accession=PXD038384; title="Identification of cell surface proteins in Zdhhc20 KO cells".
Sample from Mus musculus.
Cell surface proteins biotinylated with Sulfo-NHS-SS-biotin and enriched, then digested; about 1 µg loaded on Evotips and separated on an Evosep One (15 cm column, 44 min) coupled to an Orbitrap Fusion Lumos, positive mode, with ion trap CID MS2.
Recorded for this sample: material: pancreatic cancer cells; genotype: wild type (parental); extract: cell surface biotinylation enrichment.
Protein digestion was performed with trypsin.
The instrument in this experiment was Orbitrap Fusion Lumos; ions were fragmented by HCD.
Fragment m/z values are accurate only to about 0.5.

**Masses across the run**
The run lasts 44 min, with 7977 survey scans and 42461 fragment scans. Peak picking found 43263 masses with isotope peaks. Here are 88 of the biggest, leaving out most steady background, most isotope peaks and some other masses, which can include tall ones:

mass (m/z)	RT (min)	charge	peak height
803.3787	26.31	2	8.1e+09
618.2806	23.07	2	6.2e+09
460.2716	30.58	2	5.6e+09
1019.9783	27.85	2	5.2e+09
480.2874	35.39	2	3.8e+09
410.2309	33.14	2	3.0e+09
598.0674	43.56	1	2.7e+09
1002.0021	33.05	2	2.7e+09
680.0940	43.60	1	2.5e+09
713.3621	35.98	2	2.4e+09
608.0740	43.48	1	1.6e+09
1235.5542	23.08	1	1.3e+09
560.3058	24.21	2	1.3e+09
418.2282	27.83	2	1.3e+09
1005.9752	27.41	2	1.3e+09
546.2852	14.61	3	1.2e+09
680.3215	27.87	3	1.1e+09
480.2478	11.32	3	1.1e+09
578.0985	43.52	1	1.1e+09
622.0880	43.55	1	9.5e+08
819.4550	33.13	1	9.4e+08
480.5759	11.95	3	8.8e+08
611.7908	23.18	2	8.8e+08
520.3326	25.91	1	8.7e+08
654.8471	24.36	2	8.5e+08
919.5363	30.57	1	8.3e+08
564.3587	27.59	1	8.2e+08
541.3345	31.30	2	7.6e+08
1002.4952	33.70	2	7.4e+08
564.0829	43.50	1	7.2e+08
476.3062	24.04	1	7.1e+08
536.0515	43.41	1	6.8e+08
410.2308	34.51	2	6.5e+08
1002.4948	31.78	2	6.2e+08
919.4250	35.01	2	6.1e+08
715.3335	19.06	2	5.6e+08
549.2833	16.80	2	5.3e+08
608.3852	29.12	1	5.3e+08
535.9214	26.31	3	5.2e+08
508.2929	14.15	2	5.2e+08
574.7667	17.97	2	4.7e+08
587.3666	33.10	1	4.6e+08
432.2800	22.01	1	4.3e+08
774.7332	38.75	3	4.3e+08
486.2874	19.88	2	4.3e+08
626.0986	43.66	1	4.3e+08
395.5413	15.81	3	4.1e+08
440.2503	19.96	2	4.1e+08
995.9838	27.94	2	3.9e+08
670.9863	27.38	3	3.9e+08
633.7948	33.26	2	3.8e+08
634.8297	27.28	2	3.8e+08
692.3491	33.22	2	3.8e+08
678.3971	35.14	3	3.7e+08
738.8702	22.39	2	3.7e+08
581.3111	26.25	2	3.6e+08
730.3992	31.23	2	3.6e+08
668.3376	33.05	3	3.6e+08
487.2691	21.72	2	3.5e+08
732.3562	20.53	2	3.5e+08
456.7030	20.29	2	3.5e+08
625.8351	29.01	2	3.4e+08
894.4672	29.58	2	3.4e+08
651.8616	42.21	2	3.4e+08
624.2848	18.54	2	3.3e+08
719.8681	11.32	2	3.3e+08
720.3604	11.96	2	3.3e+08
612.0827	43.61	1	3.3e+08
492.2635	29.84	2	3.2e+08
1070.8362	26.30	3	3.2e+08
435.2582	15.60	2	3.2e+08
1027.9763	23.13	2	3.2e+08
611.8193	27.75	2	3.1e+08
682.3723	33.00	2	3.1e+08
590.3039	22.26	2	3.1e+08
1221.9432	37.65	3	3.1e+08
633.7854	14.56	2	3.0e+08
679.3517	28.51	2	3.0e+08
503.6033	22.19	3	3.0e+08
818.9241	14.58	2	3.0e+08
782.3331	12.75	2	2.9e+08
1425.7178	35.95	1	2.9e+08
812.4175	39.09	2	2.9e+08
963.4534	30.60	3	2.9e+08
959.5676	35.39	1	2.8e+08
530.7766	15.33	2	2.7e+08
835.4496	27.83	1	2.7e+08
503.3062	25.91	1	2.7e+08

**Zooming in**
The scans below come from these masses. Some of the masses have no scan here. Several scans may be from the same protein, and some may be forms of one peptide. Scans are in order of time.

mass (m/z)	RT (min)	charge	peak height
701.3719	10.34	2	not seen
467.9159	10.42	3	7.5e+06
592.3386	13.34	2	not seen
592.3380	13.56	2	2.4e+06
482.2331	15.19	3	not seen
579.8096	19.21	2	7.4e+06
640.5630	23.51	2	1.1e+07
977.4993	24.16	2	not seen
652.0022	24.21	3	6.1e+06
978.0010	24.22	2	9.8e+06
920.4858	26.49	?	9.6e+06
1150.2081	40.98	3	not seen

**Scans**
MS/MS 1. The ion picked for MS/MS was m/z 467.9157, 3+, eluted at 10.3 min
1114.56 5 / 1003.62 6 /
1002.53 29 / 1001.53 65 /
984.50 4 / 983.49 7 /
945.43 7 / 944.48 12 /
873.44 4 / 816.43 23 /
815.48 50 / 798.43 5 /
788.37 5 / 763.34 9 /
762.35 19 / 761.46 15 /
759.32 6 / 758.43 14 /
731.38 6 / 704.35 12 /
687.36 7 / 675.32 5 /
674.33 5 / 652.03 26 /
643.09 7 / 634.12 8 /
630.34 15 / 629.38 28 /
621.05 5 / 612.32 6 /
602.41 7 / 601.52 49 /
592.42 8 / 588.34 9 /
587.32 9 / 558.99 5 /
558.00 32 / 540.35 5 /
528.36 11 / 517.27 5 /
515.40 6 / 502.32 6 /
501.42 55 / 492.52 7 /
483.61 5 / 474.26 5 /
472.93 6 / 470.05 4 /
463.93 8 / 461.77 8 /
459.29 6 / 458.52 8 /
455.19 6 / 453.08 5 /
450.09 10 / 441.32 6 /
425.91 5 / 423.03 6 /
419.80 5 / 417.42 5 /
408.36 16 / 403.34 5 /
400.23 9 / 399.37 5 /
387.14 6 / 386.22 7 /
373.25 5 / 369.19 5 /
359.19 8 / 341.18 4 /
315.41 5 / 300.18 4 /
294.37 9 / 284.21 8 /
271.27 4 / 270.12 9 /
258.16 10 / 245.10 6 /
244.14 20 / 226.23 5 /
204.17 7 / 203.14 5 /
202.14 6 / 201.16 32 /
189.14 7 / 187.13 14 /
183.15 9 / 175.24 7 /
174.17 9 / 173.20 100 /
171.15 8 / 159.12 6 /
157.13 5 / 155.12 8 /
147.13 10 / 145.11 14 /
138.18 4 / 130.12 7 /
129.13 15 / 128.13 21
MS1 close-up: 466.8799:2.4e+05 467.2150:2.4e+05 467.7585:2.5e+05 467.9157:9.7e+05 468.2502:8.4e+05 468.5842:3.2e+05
Explained peaks:
147.13,y1
173.20,a2
183.15,b2-H2O
201.16,b2
226.23,y2-H2O
244.14,y2
270.12,b3-H2O
294.37,b6^2+
400.23,y3
408.36,y7^2+
472.93,y8^2+
501.42,y9^2+
528.36,y4
558.00,y10^2+
587.32,b6
601.52,y11^2+
612.32,y5-NH3
629.38,y5
630.34,y5 M+1
652.03,y12^2+
758.43,y6
759.32,y6 M+1
815.48,y7
816.43,y7 M+1
944.48,y8
945.43,y8 M+1
1001.53,y9
1114.56,y10
Interpretation: VTSLGEGETQRPK
Assignment confidence: confident, 99%
From: Interleukin-22 receptor subunit alpha-1 (Il22ra1, Q80XZ4)

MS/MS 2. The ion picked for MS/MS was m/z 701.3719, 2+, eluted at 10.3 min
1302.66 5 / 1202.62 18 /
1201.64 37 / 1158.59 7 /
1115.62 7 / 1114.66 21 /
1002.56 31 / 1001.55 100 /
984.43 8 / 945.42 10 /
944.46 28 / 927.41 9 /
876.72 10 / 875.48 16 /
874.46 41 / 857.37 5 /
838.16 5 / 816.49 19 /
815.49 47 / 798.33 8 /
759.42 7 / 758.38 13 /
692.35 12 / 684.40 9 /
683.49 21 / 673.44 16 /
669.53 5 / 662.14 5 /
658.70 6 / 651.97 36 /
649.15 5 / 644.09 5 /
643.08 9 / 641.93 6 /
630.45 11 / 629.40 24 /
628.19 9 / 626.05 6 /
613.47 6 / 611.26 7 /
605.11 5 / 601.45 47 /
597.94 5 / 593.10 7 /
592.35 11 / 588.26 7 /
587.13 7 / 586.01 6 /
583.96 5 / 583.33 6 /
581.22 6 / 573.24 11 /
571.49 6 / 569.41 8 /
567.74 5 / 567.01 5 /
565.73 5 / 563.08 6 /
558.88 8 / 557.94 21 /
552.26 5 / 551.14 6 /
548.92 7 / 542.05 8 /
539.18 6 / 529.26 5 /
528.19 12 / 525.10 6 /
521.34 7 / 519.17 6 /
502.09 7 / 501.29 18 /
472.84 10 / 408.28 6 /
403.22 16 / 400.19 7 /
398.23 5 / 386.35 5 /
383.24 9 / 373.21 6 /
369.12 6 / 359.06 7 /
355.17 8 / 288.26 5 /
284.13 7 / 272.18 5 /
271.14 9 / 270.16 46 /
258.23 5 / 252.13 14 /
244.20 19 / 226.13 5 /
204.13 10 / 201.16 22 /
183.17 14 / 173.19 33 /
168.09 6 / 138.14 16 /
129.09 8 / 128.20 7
Same neutral mass as scan 1, at another charge and at about the same time. Recurring here: scan 1's y8, y8^2+, y9, y9^2+, y10, y10^2+, y11^2+ and y12^2+.
Explained peaks:
129.09,y1-H2O
173.19,a2
183.17,b2-H2O
201.16,b2
226.13,y2-H2O
244.20,y2
270.16,b3-H2O
288.26,b3
373.21,a4
383.24,b4-H2O or y3-NH3
408.28,y7^2+
472.84,y8^2+
501.29,y9^2+
557.94,y10^2+
569.41,b6-H2O
592.35,y11-H2O^2+
601.45,y11^2+
629.40,y5
630.45,y5 M+1
643.08,y12-H2O^2+
651.97,y12^2+
692.35,p-H2O^2+
758.38,y6
759.42,y6 M+1
815.49,y7
816.49,y7 M+1
874.46,b9
875.48,b9 M+1
927.41,y8-NH3
944.46,y8
945.42,y8 M+1
984.43,b10-H2O or y9-NH3
1001.55,y9
1114.66,y10
1115.62,y10 M+1
1158.59,b11
1201.64,y11
1202.62,y11 M+1
1302.66,y12
Interpretation: VTSLGEGETQRPK
Assignment confidence: confident, 99%
From: Interleukin-22 receptor subunit alpha-1 (Il22ra1, Q80XZ4)

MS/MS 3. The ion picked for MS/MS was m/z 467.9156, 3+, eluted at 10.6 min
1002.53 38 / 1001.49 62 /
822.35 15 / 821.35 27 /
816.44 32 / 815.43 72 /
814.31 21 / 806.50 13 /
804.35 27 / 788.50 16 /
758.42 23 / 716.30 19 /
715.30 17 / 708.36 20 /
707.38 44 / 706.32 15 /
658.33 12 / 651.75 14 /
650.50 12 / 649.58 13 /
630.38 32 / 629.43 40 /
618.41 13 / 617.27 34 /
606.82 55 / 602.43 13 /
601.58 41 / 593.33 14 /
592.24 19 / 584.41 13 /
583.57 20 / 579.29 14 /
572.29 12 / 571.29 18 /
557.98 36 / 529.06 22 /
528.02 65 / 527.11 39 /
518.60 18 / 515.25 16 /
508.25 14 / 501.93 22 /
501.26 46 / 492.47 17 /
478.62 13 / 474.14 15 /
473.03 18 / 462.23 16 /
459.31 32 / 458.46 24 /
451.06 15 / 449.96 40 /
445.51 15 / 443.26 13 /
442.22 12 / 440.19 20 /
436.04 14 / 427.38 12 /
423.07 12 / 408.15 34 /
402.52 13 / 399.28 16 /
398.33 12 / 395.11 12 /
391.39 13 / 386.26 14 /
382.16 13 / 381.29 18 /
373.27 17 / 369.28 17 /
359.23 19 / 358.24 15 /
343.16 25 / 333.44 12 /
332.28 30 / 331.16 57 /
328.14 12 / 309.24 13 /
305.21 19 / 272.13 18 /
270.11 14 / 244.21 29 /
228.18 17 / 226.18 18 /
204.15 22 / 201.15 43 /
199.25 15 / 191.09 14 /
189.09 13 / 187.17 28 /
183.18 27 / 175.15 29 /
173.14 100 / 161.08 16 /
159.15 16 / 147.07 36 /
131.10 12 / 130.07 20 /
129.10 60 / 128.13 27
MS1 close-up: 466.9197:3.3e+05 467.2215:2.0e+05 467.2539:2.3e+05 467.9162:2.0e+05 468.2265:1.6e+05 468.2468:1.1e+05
The same precursor as scan 1 and at about the same time. Shared peaks include that scan's y7, y7^2+, y8^2+, y9, y9^2+, y10^2+, y11^2+ and y12^2+.
Explained peaks:
129.10,y1-H2O
147.07,y1
173.14,a2
201.15,b2
226.18,y2-H2O
244.21,y2
270.11,b3-H2O
373.27,a4
408.15,y7^2+
473.03,y8^2+
501.26,y9^2+
501.93,b10^2+
557.98,y10^2+
601.58,y11^2+
629.43,y5
651.75,y12^2+
758.42,y6
815.43,y7
816.44,y7 M+1
1001.49,y9
Interpretation: VTSLGEGETQRPK
Assignment confidence: confident, 99%
From: Interleukin-22 receptor subunit alpha-1 (Il22ra1, Q80XZ4)

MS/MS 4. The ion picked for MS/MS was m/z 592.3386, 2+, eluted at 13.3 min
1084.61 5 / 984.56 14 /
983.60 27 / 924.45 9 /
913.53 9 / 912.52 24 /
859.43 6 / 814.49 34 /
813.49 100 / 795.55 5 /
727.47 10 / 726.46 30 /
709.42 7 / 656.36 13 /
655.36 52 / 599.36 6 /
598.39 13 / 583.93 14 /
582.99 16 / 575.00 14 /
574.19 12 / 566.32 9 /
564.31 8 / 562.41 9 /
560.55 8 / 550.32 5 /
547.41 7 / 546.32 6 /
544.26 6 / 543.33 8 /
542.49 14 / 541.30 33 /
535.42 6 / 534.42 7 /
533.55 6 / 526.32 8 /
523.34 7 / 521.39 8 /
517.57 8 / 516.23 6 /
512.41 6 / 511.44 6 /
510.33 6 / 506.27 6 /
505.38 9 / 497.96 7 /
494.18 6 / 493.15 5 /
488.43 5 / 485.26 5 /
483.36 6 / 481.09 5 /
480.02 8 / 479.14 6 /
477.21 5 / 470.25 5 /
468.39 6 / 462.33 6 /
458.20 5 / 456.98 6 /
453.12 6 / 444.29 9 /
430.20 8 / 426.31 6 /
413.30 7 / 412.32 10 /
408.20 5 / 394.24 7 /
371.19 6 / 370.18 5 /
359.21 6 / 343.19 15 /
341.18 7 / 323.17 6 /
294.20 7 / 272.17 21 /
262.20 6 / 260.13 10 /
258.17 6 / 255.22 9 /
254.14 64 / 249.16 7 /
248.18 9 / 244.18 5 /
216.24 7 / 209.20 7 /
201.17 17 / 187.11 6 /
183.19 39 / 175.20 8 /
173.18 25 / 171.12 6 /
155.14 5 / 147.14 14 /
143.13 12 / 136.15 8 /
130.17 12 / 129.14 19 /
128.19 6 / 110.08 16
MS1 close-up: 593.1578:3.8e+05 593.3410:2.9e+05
Explained peaks:
129.14,y1-H2O
147.14,y1
173.18,a2
183.19,b2-H2O
201.17,b2
244.18,a3
248.18,y2
254.14,b3-H2O
272.17,b3
343.19,a4
371.19,b4
426.31,y4-H2O
430.20,a5
444.29,y4
523.34,y5-H2O
541.30,y5
542.49,y5 M+1
598.39,y6
599.36,y6 M+1
655.36,y7
656.36,y7 M+1
709.42,y8-NH3
726.46,y8
727.47,y8 M+1
795.55,y9-H2O
813.49,y9
814.49,y9 M+1
912.52,y10
913.53,y10 M+1
983.60,y11
984.56,y11 M+1
1084.61,y12
Interpretation: VTAVSAGGPPVTK
Assignment confidence: confident, 99%
From: Interleukin-22 receptor subunit alpha-1 (Il22ra1, Q80XZ4)

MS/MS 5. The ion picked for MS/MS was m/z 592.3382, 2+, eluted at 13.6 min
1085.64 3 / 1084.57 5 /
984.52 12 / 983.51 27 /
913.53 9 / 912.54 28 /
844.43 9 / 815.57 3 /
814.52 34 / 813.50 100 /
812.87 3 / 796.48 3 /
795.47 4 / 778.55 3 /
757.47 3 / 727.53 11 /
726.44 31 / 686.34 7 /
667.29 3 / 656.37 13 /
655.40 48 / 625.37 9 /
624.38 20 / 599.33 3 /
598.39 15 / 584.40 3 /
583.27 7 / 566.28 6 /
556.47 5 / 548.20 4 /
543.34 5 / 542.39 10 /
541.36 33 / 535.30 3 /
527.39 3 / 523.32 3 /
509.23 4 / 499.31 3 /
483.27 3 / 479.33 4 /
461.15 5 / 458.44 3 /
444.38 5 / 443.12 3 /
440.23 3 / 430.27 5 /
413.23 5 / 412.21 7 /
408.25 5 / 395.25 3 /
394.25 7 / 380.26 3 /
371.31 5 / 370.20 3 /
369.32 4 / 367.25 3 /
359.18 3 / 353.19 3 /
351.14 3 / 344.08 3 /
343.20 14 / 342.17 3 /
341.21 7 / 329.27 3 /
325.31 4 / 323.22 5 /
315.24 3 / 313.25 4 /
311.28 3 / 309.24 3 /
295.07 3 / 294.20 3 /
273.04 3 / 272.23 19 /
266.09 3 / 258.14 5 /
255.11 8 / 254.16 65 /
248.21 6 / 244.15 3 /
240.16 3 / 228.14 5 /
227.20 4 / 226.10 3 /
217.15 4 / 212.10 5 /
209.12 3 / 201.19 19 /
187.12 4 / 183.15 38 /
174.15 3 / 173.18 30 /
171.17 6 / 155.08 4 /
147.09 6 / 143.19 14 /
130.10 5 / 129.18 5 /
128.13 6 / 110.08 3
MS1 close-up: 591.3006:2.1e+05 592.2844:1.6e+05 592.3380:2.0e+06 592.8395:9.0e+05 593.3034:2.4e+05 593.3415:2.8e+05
Same precursor as scan 4 and at about the same time. Shared peaks include scan 4's y5, y6, y7, y8, y9, y10, y11 and y12.
Explained peaks:
147.09,y1
173.18,a2
183.15,b2-H2O
201.19,b2
244.15,a3
248.21,y2
254.16,b3-H2O
272.23,b3
329.27,y3-H2O
343.20,a4
353.19,b4-H2O
371.31,b4
430.27,a5
440.23,b5-H2O
444.38,y4
523.32,y5-H2O
541.36,y5
542.39,y5 M+1
598.39,y6
599.33,y6 M+1
655.40,y7
656.37,y7 M+1
726.44,y8
727.53,y8 M+1
795.47,y9-H2O
813.50,y9
814.52,y9 M+1
912.54,y10
913.53,y10 M+1
983.51,y11
984.52,y11 M+1
1084.57,y12
1085.64,y12 M+1
Interpretation: VTAVSAGGPPVTK
Assignment confidence: confident, 99%
From: Interleukin-22 receptor subunit alpha-1 (Il22ra1, Q80XZ4)

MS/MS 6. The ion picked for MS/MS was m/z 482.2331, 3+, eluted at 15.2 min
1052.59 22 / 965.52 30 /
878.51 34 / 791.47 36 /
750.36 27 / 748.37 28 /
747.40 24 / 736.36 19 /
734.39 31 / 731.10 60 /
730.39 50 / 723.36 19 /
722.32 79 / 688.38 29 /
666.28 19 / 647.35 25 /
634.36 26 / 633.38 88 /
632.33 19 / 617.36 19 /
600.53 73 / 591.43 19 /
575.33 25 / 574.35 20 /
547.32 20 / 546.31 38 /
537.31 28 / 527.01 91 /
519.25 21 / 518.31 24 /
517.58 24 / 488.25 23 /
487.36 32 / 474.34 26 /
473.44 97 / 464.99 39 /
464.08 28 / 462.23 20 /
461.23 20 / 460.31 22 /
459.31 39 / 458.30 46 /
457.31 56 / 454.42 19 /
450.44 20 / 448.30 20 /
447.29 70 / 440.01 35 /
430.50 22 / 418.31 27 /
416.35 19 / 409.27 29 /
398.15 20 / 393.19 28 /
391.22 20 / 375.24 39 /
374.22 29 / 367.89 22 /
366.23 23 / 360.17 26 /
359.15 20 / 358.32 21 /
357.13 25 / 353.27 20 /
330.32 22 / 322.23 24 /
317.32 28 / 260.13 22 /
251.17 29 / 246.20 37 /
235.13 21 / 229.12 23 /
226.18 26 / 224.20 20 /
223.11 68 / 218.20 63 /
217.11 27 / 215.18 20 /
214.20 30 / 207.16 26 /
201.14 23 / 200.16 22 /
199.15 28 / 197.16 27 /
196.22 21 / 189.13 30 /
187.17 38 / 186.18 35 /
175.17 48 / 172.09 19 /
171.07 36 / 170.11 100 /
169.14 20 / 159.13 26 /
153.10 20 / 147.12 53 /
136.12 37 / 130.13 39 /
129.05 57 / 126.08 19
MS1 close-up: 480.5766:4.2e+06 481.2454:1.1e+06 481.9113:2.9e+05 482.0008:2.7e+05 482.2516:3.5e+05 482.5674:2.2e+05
Explained peaks:
147.12,y1
218.20,a2
360.17,y3
367.89,y7^2+
393.19,b3
440.01,y9^2+
447.29,y4
448.30,y4 M+1
450.44,b9^2+
462.23,b4-H2O
527.01,y11^2+
546.31,y5
600.53,y12^2+
633.38,y6
634.36,y6 M+1
734.39,y7
791.47,y8
878.51,y9
965.52,y10
1052.59,y11
Interpretation: NMFSSSGTSVSGRK
Assignment confidence: confident, 99%
From: Nuclear pore complex protein Nup153 (Nup153, E9Q3G8)

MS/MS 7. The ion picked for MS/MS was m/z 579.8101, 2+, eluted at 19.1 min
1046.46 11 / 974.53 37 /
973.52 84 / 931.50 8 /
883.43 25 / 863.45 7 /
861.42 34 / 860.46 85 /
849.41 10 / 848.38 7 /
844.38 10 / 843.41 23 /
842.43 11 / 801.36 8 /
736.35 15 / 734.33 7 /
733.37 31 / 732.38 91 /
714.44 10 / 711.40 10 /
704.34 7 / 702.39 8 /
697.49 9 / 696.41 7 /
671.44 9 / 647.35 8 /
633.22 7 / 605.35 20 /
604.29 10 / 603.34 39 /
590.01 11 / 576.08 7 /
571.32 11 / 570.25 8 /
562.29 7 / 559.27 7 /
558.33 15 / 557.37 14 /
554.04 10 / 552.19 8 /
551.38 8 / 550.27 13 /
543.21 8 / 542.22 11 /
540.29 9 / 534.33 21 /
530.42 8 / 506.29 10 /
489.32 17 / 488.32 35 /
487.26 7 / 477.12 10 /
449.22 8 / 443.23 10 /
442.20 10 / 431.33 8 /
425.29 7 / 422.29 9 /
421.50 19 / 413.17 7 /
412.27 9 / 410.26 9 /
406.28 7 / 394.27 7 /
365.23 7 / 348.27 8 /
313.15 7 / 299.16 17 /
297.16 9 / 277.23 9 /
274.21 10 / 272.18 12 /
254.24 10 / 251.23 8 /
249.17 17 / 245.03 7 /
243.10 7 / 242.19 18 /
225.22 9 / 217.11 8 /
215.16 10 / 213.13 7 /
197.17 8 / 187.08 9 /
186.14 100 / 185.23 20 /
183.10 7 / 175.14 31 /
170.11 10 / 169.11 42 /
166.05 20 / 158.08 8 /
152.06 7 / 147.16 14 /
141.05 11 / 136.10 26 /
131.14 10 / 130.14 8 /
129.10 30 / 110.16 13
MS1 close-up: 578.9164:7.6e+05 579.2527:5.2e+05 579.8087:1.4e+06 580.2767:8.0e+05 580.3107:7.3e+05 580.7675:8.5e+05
Explained peaks:
158.08,a2 or y1-NH3
169.11,b2-NH3
175.14,y1
186.14,b2
274.21,y2
299.16,b3
410.26,b4-NH3
487.26,y8^2+
488.32,y4
603.34,y5
604.29,y5 M+1
671.44,b6
732.38,y6
733.37,y6 M+1
842.43,y7-H2O
843.41,y7-NH3
844.38,y7-NH3 M+1
860.46,y7
861.42,y7 M+1
973.52,y8
974.53,y8 M+1
Interpretation: GQLQEDTLVR
Assignment confidence: confident, 99%
From: Interleukin-22 receptor subunit alpha-1 (Il22ra1, Q80XZ4)

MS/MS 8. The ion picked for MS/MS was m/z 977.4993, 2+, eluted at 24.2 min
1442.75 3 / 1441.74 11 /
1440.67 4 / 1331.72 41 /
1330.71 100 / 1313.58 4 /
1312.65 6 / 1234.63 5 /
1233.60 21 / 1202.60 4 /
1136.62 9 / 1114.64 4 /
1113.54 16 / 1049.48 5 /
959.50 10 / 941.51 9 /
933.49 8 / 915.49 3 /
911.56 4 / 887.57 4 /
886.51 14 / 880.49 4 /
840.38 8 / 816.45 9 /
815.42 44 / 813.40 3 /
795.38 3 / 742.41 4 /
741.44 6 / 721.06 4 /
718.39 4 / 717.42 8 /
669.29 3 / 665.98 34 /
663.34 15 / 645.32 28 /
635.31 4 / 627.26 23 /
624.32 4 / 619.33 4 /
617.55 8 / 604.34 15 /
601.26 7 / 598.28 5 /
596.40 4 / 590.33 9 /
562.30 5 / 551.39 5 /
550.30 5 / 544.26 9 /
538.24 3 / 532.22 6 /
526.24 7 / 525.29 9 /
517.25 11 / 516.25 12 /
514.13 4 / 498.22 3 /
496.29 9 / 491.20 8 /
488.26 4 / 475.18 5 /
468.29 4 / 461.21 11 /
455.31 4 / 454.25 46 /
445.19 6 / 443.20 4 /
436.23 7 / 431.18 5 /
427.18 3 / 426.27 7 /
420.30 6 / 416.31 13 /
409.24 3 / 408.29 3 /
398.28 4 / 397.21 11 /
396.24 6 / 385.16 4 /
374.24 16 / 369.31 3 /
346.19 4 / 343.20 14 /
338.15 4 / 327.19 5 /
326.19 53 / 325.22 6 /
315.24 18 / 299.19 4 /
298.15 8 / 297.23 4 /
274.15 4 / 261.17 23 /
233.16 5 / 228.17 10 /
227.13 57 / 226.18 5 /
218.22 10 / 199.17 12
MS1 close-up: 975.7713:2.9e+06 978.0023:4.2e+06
Explained peaks:
218.22,y2
315.24,y3-H2O
369.31,a4
397.21,b4
398.28,b4 M+1
420.30,y4
468.29,a5
491.20,y5
496.29,b5
516.25,y10-H2O^2+
525.29,y10^2+
590.33,y6
596.40,a6
624.32,b6
665.98,y13^2+
718.39,y7
815.42,y8
816.45,y8 M+1
886.51,y9
1049.48,y10
1136.62,y11
1233.60,y12
1234.63,y12 M+1
1312.65,y13-H2O
1330.71,y13
1331.72,y13 M+1
1440.67,y14-H2O
1441.74,y14-NH3
1442.75,y14-NH3 M+1
Interpretation: AVPEVQPPSYAPQVASDAK
Assignment confidence: confident, 99%
From: Interleukin-22 receptor subunit alpha-1 (Il22ra1, Q80XZ4)

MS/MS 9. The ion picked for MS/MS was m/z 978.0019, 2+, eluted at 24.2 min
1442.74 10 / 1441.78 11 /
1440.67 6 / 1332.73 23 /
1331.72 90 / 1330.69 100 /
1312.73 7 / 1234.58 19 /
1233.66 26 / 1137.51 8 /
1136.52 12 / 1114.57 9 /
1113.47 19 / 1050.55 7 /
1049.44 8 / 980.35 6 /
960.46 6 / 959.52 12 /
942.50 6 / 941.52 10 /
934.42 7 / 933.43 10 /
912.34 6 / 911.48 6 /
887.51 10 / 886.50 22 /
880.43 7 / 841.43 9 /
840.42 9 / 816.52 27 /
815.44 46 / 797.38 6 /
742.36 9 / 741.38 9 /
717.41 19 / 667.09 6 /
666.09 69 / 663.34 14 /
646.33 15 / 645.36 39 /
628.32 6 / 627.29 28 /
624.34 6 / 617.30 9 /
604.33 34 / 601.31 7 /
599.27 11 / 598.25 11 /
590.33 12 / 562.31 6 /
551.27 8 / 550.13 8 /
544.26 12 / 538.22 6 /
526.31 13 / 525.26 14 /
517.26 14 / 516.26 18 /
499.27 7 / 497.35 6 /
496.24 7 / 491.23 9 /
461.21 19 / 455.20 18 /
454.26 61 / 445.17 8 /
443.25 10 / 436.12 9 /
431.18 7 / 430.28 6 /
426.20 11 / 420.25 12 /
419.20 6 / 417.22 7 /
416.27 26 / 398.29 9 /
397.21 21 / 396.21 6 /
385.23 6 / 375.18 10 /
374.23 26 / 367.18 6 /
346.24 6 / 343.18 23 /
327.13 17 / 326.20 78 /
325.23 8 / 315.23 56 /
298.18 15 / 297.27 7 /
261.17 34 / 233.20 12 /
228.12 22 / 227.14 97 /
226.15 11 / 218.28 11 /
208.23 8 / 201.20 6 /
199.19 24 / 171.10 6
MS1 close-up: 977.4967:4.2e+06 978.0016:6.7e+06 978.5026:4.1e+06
Explained peaks:
171.10,b2
201.20,y2-NH3
218.28,y2
315.23,y3-H2O
397.21,b4
420.25,y4
491.23,y5
496.24,b5
525.26,y10^2+
590.33,y6
617.30,y12^2+
624.34,b6
666.09,y13^2+
797.38,y8-H2O
815.44,y8
816.52,y8 M+1
886.50,y9
1049.44,y10
1136.52,y11
1137.51,y11 M+1
1233.66,y12
1234.58,y12 M+1
1312.73,y13-H2O
1330.69,y13
1331.72,y13 M+1
1440.67,y14-H2O
Interpretation: AVPEVQPPSYAPQVASDAK isolated at M+1
Assignment confidence: confident, 99%
From: Interleukin-22 receptor subunit alpha-1 (Il22ra1, Q80XZ4)

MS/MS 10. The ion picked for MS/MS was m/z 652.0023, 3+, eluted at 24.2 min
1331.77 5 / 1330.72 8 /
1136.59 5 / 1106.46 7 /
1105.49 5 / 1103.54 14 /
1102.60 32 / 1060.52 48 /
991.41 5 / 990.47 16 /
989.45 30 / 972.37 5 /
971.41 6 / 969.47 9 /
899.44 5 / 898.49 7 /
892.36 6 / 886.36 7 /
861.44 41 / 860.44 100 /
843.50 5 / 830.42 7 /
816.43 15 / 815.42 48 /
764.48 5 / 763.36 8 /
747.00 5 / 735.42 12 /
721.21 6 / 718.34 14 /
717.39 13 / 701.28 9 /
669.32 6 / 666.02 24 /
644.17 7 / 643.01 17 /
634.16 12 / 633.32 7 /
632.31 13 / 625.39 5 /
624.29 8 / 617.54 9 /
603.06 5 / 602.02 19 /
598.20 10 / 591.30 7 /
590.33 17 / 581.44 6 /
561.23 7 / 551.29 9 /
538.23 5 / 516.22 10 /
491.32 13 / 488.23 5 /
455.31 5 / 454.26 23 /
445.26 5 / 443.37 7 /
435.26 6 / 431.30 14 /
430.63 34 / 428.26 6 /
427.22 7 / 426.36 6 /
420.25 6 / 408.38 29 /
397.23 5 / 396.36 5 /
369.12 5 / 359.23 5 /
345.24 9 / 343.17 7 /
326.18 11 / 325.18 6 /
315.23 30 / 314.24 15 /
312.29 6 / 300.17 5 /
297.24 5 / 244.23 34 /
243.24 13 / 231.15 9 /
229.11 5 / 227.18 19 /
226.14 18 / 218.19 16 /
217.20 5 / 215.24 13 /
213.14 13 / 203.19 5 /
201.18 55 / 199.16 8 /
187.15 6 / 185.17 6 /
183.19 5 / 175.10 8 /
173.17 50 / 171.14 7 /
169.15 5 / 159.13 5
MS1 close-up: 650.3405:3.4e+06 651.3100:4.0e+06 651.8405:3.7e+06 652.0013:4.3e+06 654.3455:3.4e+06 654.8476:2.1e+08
The same neutral mass as scan 8, at another charge and at about the same time. Recurring here: that scan's y5, y6, y7, y8, y9, y11, y13 and y13^2+.
Explained peaks:
171.14,b2
201.18,y2-NH3
218.19,y2
315.23,y3-H2O
397.23,b4
408.38,y8^2+
420.25,y4
491.32,y5
516.22,y10-H2O^2+
590.33,y6
591.30,y6 M+1
617.54,y12^2+
624.29,b6
666.02,y13^2+
701.28,y7-NH3
718.34,y7
815.42,y8
816.43,y8 M+1
886.36,y9
892.36,y17^2+
1136.59,y11
1330.72,y13
1331.77,y13 M+1
Interpretation: AVPEVQPPSYAPQVASDAK
Assignment confidence: confident, 99%
From: Interleukin-22 receptor subunit alpha-1 (Il22ra1, Q80XZ4)

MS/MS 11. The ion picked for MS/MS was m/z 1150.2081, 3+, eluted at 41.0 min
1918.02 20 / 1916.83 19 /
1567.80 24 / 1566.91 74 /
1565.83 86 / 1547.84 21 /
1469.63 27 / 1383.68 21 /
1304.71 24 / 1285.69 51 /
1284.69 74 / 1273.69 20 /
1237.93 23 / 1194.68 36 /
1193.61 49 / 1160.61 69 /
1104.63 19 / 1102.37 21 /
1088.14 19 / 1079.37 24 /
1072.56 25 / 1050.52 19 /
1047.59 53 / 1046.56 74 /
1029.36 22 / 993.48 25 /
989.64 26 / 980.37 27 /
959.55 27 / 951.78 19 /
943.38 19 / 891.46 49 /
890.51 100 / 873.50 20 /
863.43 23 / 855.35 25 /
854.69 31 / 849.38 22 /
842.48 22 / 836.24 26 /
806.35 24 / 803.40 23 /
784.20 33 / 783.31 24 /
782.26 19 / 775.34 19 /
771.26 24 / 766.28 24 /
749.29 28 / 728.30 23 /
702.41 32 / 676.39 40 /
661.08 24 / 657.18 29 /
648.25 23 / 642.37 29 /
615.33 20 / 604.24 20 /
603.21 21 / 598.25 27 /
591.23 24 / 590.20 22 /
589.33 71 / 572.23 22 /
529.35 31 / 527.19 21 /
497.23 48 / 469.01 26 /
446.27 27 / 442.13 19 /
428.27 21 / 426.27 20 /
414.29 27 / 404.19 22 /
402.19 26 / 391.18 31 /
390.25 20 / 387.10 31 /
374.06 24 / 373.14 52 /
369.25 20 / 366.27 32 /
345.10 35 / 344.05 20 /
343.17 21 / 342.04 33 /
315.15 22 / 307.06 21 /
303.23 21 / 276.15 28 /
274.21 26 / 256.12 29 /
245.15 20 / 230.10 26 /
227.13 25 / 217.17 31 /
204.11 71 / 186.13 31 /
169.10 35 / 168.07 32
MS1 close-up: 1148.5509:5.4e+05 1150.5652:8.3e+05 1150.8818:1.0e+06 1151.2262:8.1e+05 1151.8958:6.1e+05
Explained peaks:
230.10,b2
276.15,y2
404.19,y3
589.33,y5
590.20,y5 M+1
702.41,y6
749.29,b6-NH3
766.28,b6
803.40,y7
806.35,b7-NH3
873.50,y8-NH3
890.51,y8
891.46,y8 M+1
980.37,b9-NH3
989.64,y9
1046.56,y10
1047.59,y10 M+1
1193.61,y11
1194.68,y11 M+1
1469.63,b14
1547.84,y14-H2O
1565.83,y14
1566.91,y14 M+1
Interpretation: NDNFQFGSSSGLTNPASSAPFQFGVSTLGQQEK isolated at M+1
Assignment confidence: fairly confident, 85%
From: Nuclear pore complex protein Nup153 (Nup153, E9Q3G8)

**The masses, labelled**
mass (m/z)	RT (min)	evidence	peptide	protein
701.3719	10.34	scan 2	VTSLGEGETQRPK	Il22ra1
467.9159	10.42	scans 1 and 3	VTSLGEGETQRPK	Il22ra1
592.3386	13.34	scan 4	VTAVSAGGPPVTK	Il22ra1
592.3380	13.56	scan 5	VTAVSAGGPPVTK	Il22ra1
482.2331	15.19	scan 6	NMFSSSGTSVSGRK	Nup153
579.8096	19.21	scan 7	GQLQEDTLVR	Il22ra1
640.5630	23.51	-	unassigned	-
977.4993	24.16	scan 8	AVPEVQPPSYAPQVASDAK	Il22ra1
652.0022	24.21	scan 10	AVPEVQPPSYAPQVASDAK	Il22ra1
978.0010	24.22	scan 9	AVPEVQPPSYAPQVASDAK isolated at M+1	Il22ra1
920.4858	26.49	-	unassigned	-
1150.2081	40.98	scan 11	NDNFQFGSSSGLTNPASSAPFQFGVSTLGQQEK isolated at M+1	Nup153

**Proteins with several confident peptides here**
- Scans 1, 2, 3, 4, 5, 7, 8, 9 and 10: 4 peptides of Interleukin-22 receptor subunit alpha-1 (Il22ra1, Q80XZ4). These scans cover residues 96-108, 355-373, 429-438 and 450-462 of its 581 residues.
- Scans 6 and 11: 2 peptides of Nuclear pore complex protein Nup153 (Nup153, E9Q3G8). These scans cover residues 967-999 and 1440-1453 of its 1462 residues.